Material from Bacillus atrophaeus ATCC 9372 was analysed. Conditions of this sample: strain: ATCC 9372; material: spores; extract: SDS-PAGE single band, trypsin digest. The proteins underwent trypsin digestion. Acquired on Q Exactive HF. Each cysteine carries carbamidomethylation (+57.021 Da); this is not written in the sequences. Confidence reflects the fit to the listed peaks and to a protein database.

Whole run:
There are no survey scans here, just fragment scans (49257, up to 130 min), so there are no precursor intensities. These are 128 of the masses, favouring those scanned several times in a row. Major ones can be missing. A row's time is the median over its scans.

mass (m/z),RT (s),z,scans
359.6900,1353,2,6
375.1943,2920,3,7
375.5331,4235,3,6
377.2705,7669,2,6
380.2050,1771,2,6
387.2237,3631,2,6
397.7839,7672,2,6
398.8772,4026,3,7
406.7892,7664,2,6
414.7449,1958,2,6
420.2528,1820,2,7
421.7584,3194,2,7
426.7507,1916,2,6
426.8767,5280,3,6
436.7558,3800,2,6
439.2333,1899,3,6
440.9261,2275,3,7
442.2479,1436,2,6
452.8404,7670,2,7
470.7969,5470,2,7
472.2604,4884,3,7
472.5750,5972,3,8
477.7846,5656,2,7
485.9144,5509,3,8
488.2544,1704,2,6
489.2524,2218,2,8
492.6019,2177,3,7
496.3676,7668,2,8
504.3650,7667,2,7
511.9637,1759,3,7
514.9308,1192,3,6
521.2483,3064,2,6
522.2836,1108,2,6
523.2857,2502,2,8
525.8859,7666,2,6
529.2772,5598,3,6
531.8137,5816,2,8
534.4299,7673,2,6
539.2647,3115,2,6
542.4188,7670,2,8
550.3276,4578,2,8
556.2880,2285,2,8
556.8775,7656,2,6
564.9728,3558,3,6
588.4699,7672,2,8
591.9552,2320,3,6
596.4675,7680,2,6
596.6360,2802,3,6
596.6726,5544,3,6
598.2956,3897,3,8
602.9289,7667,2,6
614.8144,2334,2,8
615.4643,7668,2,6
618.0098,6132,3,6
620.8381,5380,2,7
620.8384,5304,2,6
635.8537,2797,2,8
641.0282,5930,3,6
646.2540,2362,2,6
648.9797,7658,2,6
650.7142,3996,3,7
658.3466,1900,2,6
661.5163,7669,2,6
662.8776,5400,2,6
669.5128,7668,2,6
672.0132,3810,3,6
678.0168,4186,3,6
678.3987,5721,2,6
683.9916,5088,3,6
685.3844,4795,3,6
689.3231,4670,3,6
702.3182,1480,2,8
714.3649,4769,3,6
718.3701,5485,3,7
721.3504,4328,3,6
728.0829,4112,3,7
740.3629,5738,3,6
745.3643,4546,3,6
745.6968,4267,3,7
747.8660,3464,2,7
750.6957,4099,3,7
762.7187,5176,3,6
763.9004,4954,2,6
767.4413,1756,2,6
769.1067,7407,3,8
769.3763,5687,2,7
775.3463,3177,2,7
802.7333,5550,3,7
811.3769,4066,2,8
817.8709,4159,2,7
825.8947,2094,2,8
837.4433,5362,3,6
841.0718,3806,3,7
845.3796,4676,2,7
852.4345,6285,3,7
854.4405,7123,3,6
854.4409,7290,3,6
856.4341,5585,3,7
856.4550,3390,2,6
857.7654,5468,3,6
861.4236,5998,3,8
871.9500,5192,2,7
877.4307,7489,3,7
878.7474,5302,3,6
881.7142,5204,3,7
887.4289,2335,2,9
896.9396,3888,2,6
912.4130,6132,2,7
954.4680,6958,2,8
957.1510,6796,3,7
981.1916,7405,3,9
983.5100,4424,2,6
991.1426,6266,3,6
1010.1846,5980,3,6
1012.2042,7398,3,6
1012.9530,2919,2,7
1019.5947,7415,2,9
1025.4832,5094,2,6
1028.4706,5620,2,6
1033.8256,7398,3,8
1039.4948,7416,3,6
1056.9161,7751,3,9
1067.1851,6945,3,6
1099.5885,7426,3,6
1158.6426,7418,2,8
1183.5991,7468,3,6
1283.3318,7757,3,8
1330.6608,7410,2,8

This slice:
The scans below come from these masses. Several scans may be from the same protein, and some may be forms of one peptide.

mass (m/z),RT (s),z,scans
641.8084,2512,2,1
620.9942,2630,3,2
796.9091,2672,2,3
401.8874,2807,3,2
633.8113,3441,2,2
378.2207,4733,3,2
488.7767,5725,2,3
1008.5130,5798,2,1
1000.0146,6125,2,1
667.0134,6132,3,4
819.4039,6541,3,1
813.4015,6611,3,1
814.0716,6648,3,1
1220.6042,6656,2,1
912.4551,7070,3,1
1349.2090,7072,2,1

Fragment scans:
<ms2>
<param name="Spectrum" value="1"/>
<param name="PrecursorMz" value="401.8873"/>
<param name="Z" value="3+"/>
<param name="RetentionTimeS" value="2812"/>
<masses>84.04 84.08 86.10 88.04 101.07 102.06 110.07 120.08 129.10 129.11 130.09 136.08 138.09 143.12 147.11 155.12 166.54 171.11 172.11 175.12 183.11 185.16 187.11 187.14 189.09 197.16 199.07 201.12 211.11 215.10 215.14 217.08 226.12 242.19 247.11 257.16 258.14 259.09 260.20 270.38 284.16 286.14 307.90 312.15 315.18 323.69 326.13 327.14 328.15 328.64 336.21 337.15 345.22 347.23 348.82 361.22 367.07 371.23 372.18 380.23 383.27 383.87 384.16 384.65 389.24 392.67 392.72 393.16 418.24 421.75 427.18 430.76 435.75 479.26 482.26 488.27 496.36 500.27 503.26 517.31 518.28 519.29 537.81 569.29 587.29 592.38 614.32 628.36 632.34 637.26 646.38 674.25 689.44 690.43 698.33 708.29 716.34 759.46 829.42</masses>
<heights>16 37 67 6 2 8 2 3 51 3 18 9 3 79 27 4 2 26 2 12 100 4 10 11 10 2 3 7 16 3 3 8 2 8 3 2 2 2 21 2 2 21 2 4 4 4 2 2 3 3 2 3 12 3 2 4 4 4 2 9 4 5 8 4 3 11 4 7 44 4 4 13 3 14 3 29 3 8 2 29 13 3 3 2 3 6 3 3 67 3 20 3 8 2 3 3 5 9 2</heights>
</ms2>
Assigned peaks:
immonium L/I 86.10
y1-H2O 129.10
immonium K-NH3 84.08
y8²⁺ 488.27
y1 147.11
y2 260.20
y5 646.38
y1-NH3 130.09
immonium E-H2O 84.04
b2-H2O 211.11
y8-H2O²⁺ 479.26
y7²⁺ 430.76
y4 518.28
y6²⁺ 380.23
y6 759.46
y4-H2O 500.27
a1 102.06
y2-H2O 242.19
a2 201.12
immonium D 88.04
y7-H2O²⁺ 421.75
b4-H2O 427.18
y5²⁺ 323.69
y5-NH3²⁺ 315.18
y3-H2O 371.23
y9²⁺ 537.81
y5-H2O 628.36
y3 389.24
internal EEL 372.18
b3-H2O 326.13
Best candidate: EVDTLKEELK
Match confidence: 99%

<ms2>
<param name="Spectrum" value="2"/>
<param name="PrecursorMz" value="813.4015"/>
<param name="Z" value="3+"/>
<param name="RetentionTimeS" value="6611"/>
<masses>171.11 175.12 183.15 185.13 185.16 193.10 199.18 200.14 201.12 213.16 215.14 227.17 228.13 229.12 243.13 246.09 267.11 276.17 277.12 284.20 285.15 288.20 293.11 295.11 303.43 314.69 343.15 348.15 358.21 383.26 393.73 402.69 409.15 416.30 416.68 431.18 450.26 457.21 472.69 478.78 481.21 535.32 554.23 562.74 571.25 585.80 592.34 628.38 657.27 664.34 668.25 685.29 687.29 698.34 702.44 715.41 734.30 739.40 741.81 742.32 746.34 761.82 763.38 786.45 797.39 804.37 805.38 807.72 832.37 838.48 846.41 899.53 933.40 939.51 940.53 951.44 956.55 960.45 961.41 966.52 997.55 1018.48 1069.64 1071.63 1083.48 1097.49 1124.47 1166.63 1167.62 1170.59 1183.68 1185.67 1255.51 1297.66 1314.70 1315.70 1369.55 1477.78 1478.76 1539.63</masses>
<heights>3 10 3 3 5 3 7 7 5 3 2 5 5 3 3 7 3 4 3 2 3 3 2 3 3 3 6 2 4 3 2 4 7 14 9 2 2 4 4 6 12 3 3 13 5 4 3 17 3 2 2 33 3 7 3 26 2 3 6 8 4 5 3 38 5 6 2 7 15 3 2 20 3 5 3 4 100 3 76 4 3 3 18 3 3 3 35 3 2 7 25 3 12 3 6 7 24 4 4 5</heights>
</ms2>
Assigned peaks:
y9 956.55
b8 961.41
y7 786.45
b9 1124.47
b6 685.29
y6 715.41
y11 1183.68
b11 1369.55
y8 899.53
y10 1069.64
y5 628.38
b7 832.37
y3 416.30
b10 1255.51
y1 175.12
parent-NH3³⁺ 807.72
y12 13C 1315.70
internal MN 246.09
internal YMN 409.15
y3-NH3²⁺ 200.14
y12 1314.70
a7 804.37
y9²⁺ 478.78
b5 571.25
internal NI 228.13
y13 1477.78
y6²⁺ 358.21
b4 457.21
y11²⁺ 592.34
internal YM 295.11
y5²⁺ 314.69
internal NIG 285.15
y2 288.20
internal LA 185.13
b5-NH3 554.23
internal YM-CO 267.11
internal IG 171.11
internal FE 277.12
y13²⁺ 739.40
y10²⁺ 535.32
internal IGL 284.20
y7²⁺ 393.73
internal EY 293.11
Best candidate: M(+15.99)LD(-18.01)VNNFEYMNIGLASPDKIR
Match confidence: 85%
Close rivals: other 15%

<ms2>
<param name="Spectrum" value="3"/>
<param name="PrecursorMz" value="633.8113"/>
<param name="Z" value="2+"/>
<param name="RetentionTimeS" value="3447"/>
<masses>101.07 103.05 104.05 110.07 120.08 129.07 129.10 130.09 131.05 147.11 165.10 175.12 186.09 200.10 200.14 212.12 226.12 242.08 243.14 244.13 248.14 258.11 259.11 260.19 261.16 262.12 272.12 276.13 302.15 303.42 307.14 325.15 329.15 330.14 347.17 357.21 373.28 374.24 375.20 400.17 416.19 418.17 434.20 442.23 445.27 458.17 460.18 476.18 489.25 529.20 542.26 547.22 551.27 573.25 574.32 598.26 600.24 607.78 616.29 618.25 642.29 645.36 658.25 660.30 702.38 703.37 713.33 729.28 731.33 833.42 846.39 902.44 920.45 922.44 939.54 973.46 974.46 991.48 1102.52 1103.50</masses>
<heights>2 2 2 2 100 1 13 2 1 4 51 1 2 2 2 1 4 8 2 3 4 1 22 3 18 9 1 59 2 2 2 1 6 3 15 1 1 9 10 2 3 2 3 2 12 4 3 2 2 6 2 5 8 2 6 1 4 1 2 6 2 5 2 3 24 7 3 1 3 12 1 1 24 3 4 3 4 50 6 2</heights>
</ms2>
Assigned peaks:
immonium F 120.08
b2 276.13
y10 991.48
y9 920.45
y7 702.38
b2-NH3 259.11
y2 261.16
b3 347.17
y1-H2O 129.10
y8 833.42
y4 445.27
y3 374.24
y11-H2O²⁺ 551.27
y5 574.32
internal GAEA 329.15
y6 645.36
y1 147.11
a2 248.14
y10-NH3 974.46
y2-NH3 244.13
b4-H2O 416.19
b3-NH3 330.14
b4 434.20
y1-NH3 130.09
internal QA 200.10
immonium M 104.05
internal QASM 418.17
y2-H2O 243.14
immonium Q 101.07
internal AEA 272.12
internal GAE 258.11
y3-NH3 357.21
internal GA 129.07
y9-H2O 902.44
Best candidate: FQASMGAEAINK
Match confidence: 99%

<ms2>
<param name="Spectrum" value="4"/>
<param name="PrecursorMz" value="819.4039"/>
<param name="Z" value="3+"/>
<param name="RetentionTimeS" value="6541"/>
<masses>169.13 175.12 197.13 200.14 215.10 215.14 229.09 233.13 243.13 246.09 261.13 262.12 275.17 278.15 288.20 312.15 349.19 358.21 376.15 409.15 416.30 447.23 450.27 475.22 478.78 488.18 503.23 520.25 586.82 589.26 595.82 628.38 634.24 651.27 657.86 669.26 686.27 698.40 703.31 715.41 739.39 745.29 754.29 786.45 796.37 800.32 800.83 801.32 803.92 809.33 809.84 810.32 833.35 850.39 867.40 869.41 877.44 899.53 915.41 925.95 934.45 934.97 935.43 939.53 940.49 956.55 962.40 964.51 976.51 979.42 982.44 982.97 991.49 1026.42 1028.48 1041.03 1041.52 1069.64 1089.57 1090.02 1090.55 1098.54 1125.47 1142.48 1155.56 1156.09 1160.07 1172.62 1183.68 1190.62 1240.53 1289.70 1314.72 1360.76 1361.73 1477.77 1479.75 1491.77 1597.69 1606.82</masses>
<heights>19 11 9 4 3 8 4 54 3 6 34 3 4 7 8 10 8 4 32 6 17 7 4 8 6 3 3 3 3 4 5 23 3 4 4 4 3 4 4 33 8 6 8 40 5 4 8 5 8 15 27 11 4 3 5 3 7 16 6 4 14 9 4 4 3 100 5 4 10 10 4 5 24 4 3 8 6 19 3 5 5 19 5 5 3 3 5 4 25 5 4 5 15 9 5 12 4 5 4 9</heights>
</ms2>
Compared with scan 2, this peptide measures about 18.01 Da heavier. The peaks in common include that scan's y8, y9, y9²⁺, y10, y11, y12, y13 and y13²⁺. Shifted by that mass: scan 2's b4 to 475.22, b5 to 589.26, b6 to 703.31, b8 to 979.42, b9 to 1142.48.
Assigned peaks:
y9 956.55
a2 233.13
y7 786.45
b2 261.13
y6 715.41
b3 376.15
y11 1183.68
y17²⁺ 991.49
y5 628.38
y10 1069.64
y19²⁺ 1098.54
y3 416.30
y8 899.53
y12 1314.72
y13 1477.77
y1 175.12
b8 979.42
b3-CH4SO 312.15
b2-CH4SO 197.13
y14 1606.82
y13²⁺ 739.39
y18²⁺ 1041.03
y2 288.20
y14²⁺ 803.92
b4 475.22
a4 447.23
y15²⁺ 877.44
internal MN 246.09
b8-CH4SO 915.41
y9²⁺ 478.78
internal YMN 409.15
y17-NH3²⁺ 982.97
b8-NH3 962.40
b9 1142.48
y19-NH3²⁺ 1090.02
internal NN 229.09
y8²⁺ 450.27
b7-NH3 833.35
y3-NH3²⁺ 200.14
b5 589.26
b6 703.31
y6²⁺ 358.21
y9-NH3 939.53
y12²⁺ 657.86
y16-NH3²⁺ 925.95
internal DV 215.10
Best candidate: M(+15.99)LDVNNFEYMNIGLASPDKIR
Match confidence: 99%

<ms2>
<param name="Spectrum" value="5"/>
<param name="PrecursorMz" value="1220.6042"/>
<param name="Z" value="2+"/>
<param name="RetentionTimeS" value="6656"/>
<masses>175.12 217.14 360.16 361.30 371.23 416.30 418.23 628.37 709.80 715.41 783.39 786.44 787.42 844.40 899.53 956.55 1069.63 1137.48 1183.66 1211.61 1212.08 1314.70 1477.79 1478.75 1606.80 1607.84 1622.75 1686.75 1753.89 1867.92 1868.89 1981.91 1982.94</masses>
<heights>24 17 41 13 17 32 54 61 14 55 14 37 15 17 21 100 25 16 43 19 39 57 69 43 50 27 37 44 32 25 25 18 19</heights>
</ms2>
Compared with scan 4, this peptide measures about 16.00 Da lighter. Recurring here: scan 4's y7, y8, y9, y10, y11, y12, y13 and y14. Shifted by that mass: that scan's b3 to 360.16.
Assigned peaks:
y9 956.55
y13 1477.79
y5 628.37
y12 1314.70
y6 715.41
y14 1606.80
y11 1183.66
b3 360.16
parent-NH3²⁺ 1212.08
y7 786.44
y3 416.30
y15 1753.89
y10 1069.63
y16 1867.92
y1 175.12
y8 899.53
parent-H2O²⁺ 1211.61
a2 217.14
Best candidate: MLDVNNFEYMNIGLASPDKIR
Match confidence: 99%

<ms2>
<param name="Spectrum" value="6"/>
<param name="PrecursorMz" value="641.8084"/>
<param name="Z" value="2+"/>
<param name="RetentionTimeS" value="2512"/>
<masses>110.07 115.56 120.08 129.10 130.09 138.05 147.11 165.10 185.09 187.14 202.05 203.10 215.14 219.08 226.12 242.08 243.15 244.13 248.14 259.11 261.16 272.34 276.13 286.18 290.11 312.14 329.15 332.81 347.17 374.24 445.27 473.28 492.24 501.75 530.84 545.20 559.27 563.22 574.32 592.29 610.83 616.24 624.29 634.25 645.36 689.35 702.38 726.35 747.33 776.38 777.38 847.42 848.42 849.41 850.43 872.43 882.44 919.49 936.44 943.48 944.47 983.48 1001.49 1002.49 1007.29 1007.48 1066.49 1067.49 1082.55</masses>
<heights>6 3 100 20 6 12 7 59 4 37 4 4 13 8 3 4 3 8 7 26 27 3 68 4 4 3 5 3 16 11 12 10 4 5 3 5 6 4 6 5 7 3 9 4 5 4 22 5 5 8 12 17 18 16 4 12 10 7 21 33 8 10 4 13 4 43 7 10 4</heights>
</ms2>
Compared with scan 3, the neutral mass is about 15.99 Da heavier. Recurring here: that scan's b3, y1, y2, y3, y4, y5, y6 and y7. Moved by the same mass: scan 3's y8 to 849.41, y9 to 936.44, y10 to 1007.48.
Assigned peaks:
immonium F 120.08
b2 276.13
y10 1007.48
y10-CH4SO 943.48
y2 261.16
b2-NH3 259.11
y7 702.38
y9 936.44
y1-H2O 129.10
y8 849.41
b3 347.17
y4 445.27
y3 374.24
y2-NH3 244.13
y1 147.11
a2 248.14
y1-NH3 130.09
y11-H2O²⁺ 559.27
y5 574.32
internal GAEA 329.15
y6 645.36
y2-H2O 243.15
Best candidate: FQASM(+15.99)GAEAINK
Match confidence: 99%

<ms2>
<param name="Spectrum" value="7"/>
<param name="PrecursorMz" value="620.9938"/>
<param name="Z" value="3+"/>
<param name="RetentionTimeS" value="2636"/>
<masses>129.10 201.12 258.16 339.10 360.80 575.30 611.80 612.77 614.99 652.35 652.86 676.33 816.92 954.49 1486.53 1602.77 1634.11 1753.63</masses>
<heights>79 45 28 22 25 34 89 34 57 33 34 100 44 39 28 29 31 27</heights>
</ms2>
Assigned peaks:
y6 676.33
parent-H2O³⁺ 614.99
a2 201.12
y14²⁺ 816.92
y5 575.30
y11²⁺ 652.35
Best candidate: EVDTLKEELKTSQGQR
Match confidence: 90%

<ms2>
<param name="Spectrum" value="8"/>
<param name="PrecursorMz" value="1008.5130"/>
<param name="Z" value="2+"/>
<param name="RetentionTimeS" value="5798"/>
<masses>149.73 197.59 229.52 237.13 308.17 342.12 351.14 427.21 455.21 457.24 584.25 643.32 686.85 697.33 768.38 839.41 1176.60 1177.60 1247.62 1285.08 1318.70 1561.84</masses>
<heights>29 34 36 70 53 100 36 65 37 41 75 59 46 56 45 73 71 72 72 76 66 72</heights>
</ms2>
Assigned peaks:
b3 342.12
b5 584.25
b8 839.41
y9 13C 1177.60
y9 1176.60
y11 1318.70
a4 427.21
y4 643.32
b6 697.33
internal GHI 308.17
b13²⁺ 686.85
b7 768.38
y3 457.24
b4 455.21
Best candidate: M(+15.99)GHIELAAPVSHIWYFK isolated at M+1
Match confidence: 98%

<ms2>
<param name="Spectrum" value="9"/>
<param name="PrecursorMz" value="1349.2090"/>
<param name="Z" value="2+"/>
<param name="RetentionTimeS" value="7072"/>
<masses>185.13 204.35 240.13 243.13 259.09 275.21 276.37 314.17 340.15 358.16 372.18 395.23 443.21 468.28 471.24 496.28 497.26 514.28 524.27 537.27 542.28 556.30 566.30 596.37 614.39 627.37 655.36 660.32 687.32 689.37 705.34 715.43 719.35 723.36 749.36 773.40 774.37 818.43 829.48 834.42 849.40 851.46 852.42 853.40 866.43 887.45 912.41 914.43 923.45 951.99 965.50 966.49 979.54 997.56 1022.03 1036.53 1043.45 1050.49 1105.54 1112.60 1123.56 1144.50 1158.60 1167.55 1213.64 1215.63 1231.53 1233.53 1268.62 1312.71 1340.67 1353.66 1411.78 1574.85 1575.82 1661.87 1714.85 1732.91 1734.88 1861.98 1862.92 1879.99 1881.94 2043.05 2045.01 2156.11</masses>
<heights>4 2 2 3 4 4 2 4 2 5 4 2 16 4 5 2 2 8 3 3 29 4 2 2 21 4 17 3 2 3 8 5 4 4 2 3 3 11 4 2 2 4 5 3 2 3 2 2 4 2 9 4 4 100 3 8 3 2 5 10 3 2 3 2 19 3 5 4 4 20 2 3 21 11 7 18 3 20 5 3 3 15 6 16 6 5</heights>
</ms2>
Assigned peaks:
y9 997.56
b5 542.28
y13 1411.78
y5 614.39
y12 1312.71
y16 1732.91
y11 1213.64
y15 1661.87
b6 655.36
b4 443.21
y18 2043.05
y17 1879.99
y14 1574.85
b7 818.43
y10 1112.60
b8 965.50
b9 1036.53
a5 514.28
y19 2156.11
internal LEEV 471.24
b10-H2O 1105.54
internal EEV 358.16
y6 715.43
internal EE 259.09
y2 275.21
b11-H2O 1268.62
y7 829.48
b2 185.13
internal LEE 372.18
b3 314.17
internal PLEK 468.28
a6 627.37
b5-H2O 524.27
internal LE 243.13
y17-H2O 1861.98
y17-NH3 1862.92
y18²⁺ 1022.03
b10 1123.56
parent-NH3²⁺ 1340.67
y5-H2O 596.37
internal EEV-H2O 340.15
Best candidate: ALEEVIYFASYVVTDPANTPLEKK
Match confidence: 99%

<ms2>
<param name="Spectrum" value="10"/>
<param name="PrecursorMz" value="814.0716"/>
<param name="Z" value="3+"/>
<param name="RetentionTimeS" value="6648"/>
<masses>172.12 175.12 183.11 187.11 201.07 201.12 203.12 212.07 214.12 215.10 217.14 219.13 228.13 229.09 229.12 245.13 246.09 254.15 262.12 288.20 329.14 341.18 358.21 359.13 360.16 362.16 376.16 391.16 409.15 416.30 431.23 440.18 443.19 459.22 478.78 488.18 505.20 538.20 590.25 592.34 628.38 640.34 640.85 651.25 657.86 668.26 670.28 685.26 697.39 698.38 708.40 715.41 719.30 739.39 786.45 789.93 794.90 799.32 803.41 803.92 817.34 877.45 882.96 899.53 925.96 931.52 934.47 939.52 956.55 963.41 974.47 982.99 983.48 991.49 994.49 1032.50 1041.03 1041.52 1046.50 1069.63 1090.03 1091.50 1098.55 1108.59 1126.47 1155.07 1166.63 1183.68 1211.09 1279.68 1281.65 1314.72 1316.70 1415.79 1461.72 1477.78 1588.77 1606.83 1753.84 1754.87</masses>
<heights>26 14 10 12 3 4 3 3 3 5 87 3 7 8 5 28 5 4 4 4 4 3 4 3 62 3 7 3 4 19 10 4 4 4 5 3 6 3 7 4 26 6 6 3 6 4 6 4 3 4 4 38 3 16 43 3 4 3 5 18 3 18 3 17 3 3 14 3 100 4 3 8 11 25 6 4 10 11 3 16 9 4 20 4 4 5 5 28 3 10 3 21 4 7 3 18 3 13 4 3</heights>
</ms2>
The same neutral mass as scan 5, in a different charge state and at about the same time. Shared peaks include that scan's y7, y8, y9, y10, y11, y12, y13 and y14.
Assigned peaks:
y9 956.55
a2 217.14
b3 360.16
y7 786.45
y6 715.41
b2 245.13
y11 1183.68
y5 628.38
y17²⁺ 991.49
y12 1314.72
y19²⁺ 1098.55
y3 416.30
y13 1477.78
y14²⁺ 803.92
y15²⁺ 877.45
y8 899.53
y10 1069.63
y13²⁺ 739.39
y1 175.12
y16²⁺ 934.47
y14 1606.83
internal DV-CO 187.11
a4 431.23
y18²⁺ 1041.03
y19-NH3²⁺ 1090.03
internal NN 229.09
y17-NH3²⁺ 982.99
internal NNF 376.16
internal NI 228.13
b6-NH3 670.28
internal NNFE 505.20
y12²⁺ 657.86
y9²⁺ 478.78
internal DV 215.10
internal MN 246.09
y20²⁺ 1155.07
internal LD 229.12
y2 288.20
internal DVNN 443.19
internal LD-CO 201.12
b8 963.41
internal DVN 329.14
y14-H2O²⁺ 794.90
b9 1126.47
internal YMN 409.15
y6²⁺ 358.21
b4 459.22
internal NF 262.12
internal FEY 440.18
y11²⁺ 592.34
y6-NH3 698.38
y18-NH3²⁺ 1032.50
internal VN 214.12
internal EYMN 538.20
internal PDK 341.18
y16-NH3²⁺ 925.96
internal NFE 391.16
y9-NH3 939.52
Best candidate: MLDVNNFEYMNIGLASPDKIR
Match confidence: 99%

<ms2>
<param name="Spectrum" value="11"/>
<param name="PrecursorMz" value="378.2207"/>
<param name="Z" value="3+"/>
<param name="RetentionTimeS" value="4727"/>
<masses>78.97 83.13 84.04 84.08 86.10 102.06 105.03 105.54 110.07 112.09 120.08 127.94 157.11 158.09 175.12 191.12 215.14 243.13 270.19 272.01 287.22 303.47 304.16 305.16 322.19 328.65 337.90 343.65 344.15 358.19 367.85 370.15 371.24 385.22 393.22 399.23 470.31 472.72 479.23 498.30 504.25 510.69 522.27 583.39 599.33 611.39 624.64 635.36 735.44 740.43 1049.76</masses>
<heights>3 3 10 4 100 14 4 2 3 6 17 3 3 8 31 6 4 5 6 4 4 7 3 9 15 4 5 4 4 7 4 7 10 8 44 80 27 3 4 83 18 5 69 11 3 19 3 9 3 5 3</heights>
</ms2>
Assigned peaks:
immonium L/I 86.10
b4 498.30
b3 399.23
y4 522.27
y3 393.22
y1 175.12
a4 470.31
b5 611.39
y4-H2O 504.25
immonium F 120.08
y2 322.19
immonium E 102.06
a5 583.39
a3 371.24
immonium E-H2O 84.04
y2-NH3 305.16
y5 635.36
y1-NH3 158.09
b3-H2O²⁺ 191.12
b2 270.19
immonium R-NH3 112.09
b6 740.43
internal LE 243.13
internal LE-CO 215.14
y1-H2O 157.11
Best candidate: RLEVLEAFR
Match confidence: 99%

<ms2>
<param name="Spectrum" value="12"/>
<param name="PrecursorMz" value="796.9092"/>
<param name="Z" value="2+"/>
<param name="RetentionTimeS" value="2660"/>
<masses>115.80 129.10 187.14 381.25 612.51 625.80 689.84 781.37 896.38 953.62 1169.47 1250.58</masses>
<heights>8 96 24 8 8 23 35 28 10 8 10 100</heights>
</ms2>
Assigned peaks:
y10 1250.58
y11²⁺ 689.84
y6 781.37
a2 187.14
y10²⁺ 625.80
y7 896.38
Best candidate: TLKPEKDGLFCER
Match confidence: 90%

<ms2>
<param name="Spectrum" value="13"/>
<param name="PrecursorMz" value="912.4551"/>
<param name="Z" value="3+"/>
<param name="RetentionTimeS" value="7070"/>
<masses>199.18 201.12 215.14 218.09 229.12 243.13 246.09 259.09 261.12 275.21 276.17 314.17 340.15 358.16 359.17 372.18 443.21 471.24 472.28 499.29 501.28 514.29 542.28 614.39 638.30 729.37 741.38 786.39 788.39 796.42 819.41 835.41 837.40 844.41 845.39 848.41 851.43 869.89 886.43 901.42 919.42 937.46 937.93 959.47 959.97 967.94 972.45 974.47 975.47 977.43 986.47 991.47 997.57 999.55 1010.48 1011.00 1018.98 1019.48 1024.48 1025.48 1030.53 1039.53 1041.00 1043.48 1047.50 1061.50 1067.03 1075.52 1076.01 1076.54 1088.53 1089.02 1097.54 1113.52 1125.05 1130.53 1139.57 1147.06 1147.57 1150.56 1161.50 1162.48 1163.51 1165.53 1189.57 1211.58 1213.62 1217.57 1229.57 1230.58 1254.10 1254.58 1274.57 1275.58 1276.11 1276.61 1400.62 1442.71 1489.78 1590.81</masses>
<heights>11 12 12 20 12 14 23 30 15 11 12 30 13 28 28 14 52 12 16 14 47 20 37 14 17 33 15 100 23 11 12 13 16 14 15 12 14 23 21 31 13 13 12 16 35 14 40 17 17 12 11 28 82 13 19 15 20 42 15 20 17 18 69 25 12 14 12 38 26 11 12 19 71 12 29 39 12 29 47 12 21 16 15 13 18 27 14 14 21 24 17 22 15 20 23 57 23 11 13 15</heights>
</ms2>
Assigned peaks:
y9 997.57
y19²⁺ 1097.54
y18²⁺ 1041.00
y22²⁺ 13C 1276.61
b4 443.21
y20²⁺ 13C 1147.57
b5 542.28
y17²⁺ 13C 959.97
b3 314.17
y20²⁺ 1147.06
internal EEV 358.16
y21²⁺ 1211.58
y22²⁺ 1276.11
a5 514.29
y19-NH3²⁺ 1089.02
y17²⁺ 959.47
internal LEE 372.18
y5 614.39
y9²⁺ 499.29
internal EEV-H2O 340.15
y19-H2O²⁺ 1088.53
internal LEEV 471.24
y10 1150.56
y2 275.21
Best candidate: ALEEVIYFASYVVTDPANTPLEKK, carrying a calcium ion in place of two protons (+37.947 Da) at an undetermined site
Match confidence: 40%
Close rivals: other 60%

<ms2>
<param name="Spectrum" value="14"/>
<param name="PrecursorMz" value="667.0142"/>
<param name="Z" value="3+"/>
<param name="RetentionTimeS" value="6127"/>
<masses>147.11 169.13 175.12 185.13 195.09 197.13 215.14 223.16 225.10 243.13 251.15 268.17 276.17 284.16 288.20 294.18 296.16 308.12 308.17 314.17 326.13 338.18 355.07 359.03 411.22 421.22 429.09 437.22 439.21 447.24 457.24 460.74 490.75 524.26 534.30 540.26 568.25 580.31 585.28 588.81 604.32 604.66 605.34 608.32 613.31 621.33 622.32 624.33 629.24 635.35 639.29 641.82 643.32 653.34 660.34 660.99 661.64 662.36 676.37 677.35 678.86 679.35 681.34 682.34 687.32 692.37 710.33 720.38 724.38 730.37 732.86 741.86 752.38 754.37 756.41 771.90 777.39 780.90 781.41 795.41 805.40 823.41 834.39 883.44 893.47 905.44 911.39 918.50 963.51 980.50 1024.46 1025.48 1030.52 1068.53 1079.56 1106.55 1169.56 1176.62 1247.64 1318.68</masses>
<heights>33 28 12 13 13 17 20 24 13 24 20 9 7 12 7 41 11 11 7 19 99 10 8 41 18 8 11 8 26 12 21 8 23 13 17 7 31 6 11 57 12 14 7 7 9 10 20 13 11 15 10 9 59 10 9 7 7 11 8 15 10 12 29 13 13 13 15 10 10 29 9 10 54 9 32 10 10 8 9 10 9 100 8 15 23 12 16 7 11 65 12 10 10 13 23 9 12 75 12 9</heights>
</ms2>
Assigned peaks:
b8 823.41
b3 326.13
y9 1176.62
y7 980.50
y4 643.32
y9²⁺ 588.81
b7 752.38
y2 294.18
y1 147.11
y5 756.41
b5 568.25
b6 681.34
internal PV-CO 169.13
b4 439.21
internal HI-CO 223.16
internal IE 243.13
y7²⁺ 490.75
y6 893.47
y8 1079.56
y3 457.24
internal HI 251.15
internal IE-CO 215.14
b12²⁺ 622.32
internal ELA 314.17
a4 411.22
internal PV 197.13
internal PVSHI 534.30
internal LA 185.13
internal SH 225.10
y10²⁺ 624.33
internal GH 195.09
internal SHIW 524.26
internal PVS 284.16
y15³⁺ 604.32
y6²⁺ 447.24
y10 1247.64
b13²⁺ 13C 679.35
b3-H2O 308.12
internal ELA-H2O 296.16
b14²⁺ 771.90
b13²⁺ 678.86
a6 653.34
internal SHI 338.18
internal PVSHIW 720.38
a7 724.38
y11 1318.68
b8-H2O 805.40
b12-H2O²⁺ 613.31
internal APV 268.17
b11 1106.55
internal PVSH 421.22
b9²⁺ 460.74
y13²⁺ 780.90
internal GHI 308.17
a5 540.26
y2-H2O 276.17
Best candidate: MGHIELAAPVSHIWYFK
Match confidence: 99%

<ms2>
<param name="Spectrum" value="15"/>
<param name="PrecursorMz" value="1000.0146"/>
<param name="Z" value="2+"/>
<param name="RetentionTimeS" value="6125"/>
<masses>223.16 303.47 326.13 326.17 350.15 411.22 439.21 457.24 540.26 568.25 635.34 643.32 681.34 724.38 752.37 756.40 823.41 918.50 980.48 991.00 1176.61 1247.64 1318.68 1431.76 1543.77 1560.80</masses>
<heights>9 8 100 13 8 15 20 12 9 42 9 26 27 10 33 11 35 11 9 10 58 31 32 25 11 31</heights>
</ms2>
Same neutral mass as scan 14, at another charge and at about the same time. The peaks in common include that scan's b8, y3, y4, y5, y7, y9, y10 and y11.
Assigned peaks:
b3 326.13
y9 1176.61
b5 568.25
b8 823.41
b7 752.37
y11 1318.68
y13 1560.80
y10 1247.64
b6 681.34
y4 643.32
y12 1431.76
b4 439.21
a4 411.22
y3 457.24
y5 756.40
y13-NH3 1543.77
parent-H2O²⁺ 991.00
y7 980.48
Best candidate: MGHIELAAPVSHIWYFK
Match confidence: 99%

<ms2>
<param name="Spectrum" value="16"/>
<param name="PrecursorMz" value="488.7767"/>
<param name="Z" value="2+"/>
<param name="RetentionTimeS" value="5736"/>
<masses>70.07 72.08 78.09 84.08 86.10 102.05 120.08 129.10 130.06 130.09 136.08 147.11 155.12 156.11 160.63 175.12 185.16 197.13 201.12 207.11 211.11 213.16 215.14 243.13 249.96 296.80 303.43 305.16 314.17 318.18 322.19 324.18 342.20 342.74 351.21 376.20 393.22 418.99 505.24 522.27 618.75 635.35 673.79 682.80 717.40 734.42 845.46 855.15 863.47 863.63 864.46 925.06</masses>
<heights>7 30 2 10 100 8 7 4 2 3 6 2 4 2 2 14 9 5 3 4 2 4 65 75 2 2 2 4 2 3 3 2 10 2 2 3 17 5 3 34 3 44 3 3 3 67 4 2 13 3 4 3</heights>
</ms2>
Compared with scan 11, the neutral mass is about 156.10 Da lighter. The peaks in common include that scan's y1, y2, y3, y4 and y5. Moved by the same mass: that scan's b3 to 243.13 (b2 here), b4 to 342.20 (b3 here).
Assigned peaks:
immonium L/I 86.10
b2 243.13
y6 734.42
a2 215.14
y5 635.35
y4 522.27
immonium V 72.08
y3 393.22
y1 175.12
y7 863.47
b3 342.20
internal VL-CO 185.16
immonium E 102.05
immonium F 120.08
internal VL 213.16
y2-NH3 305.16
y7-H2O 845.46
y2 322.19
y5²⁺ 318.18
y6-NH3 717.40
y3-NH3 376.20
y4-NH3 505.24
internal LEA 314.17
Best candidate: LEVLEAFR
Match confidence: 99%

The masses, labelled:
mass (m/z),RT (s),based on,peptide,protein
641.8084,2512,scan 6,FQASM(+15.99)GAEAINK,rpoC
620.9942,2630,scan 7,EVDTLKEELKTSQGQR,rpoC
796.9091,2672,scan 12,TLKPEKDGLFCER,rpoC
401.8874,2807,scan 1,EVDTLKEELK,rpoC
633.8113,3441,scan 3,FQASMGAEAINK,rpoC
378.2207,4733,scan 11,RLEVLEAFR,rpoC
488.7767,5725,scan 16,LEVLEAFR,rpoC
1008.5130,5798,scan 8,M(+15.99)GHIELAAPVSHIWYFK isolated at M+1,rpoC
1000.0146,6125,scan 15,MGHIELAAPVSHIWYFK,rpoC
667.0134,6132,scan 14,MGHIELAAPVSHIWYFK,rpoC
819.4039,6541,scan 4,M(+15.99)LDVNNFEYMNIGLASPDKIR,rpoC
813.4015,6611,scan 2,M(+15.99)LD(-18.01)VNNFEYMNIGLASPDKIR,rpoC
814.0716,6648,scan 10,MLDVNNFEYMNIGLASPDKIR,rpoC
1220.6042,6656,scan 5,MLDVNNFEYMNIGLASPDKIR,rpoC
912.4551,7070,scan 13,ALEEVIYFASYVVTDPANTPLEKK with a calcium ion in place of two protons (+37.947 Da) (unlocalised) (only a guess),"rpoC, if the peptide is right"
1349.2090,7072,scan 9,ALEEVIYFASYVVTDPANTPLEKK,rpoC

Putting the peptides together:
- Scans 1, 2, 3, 4, 5, 6, 7, 8, 9, 10, 11, 12, 14, 15 and 16: 9 peptides of DNA-directed RNA polymerase subunit beta' (rpoC, A0ABM5M3F4). These scans cover residues 1-21, 38-50, 92-108, 124-147, 166-177, 187-202 and 209-217 of its 1199 residues. Scan 13 may belong here too.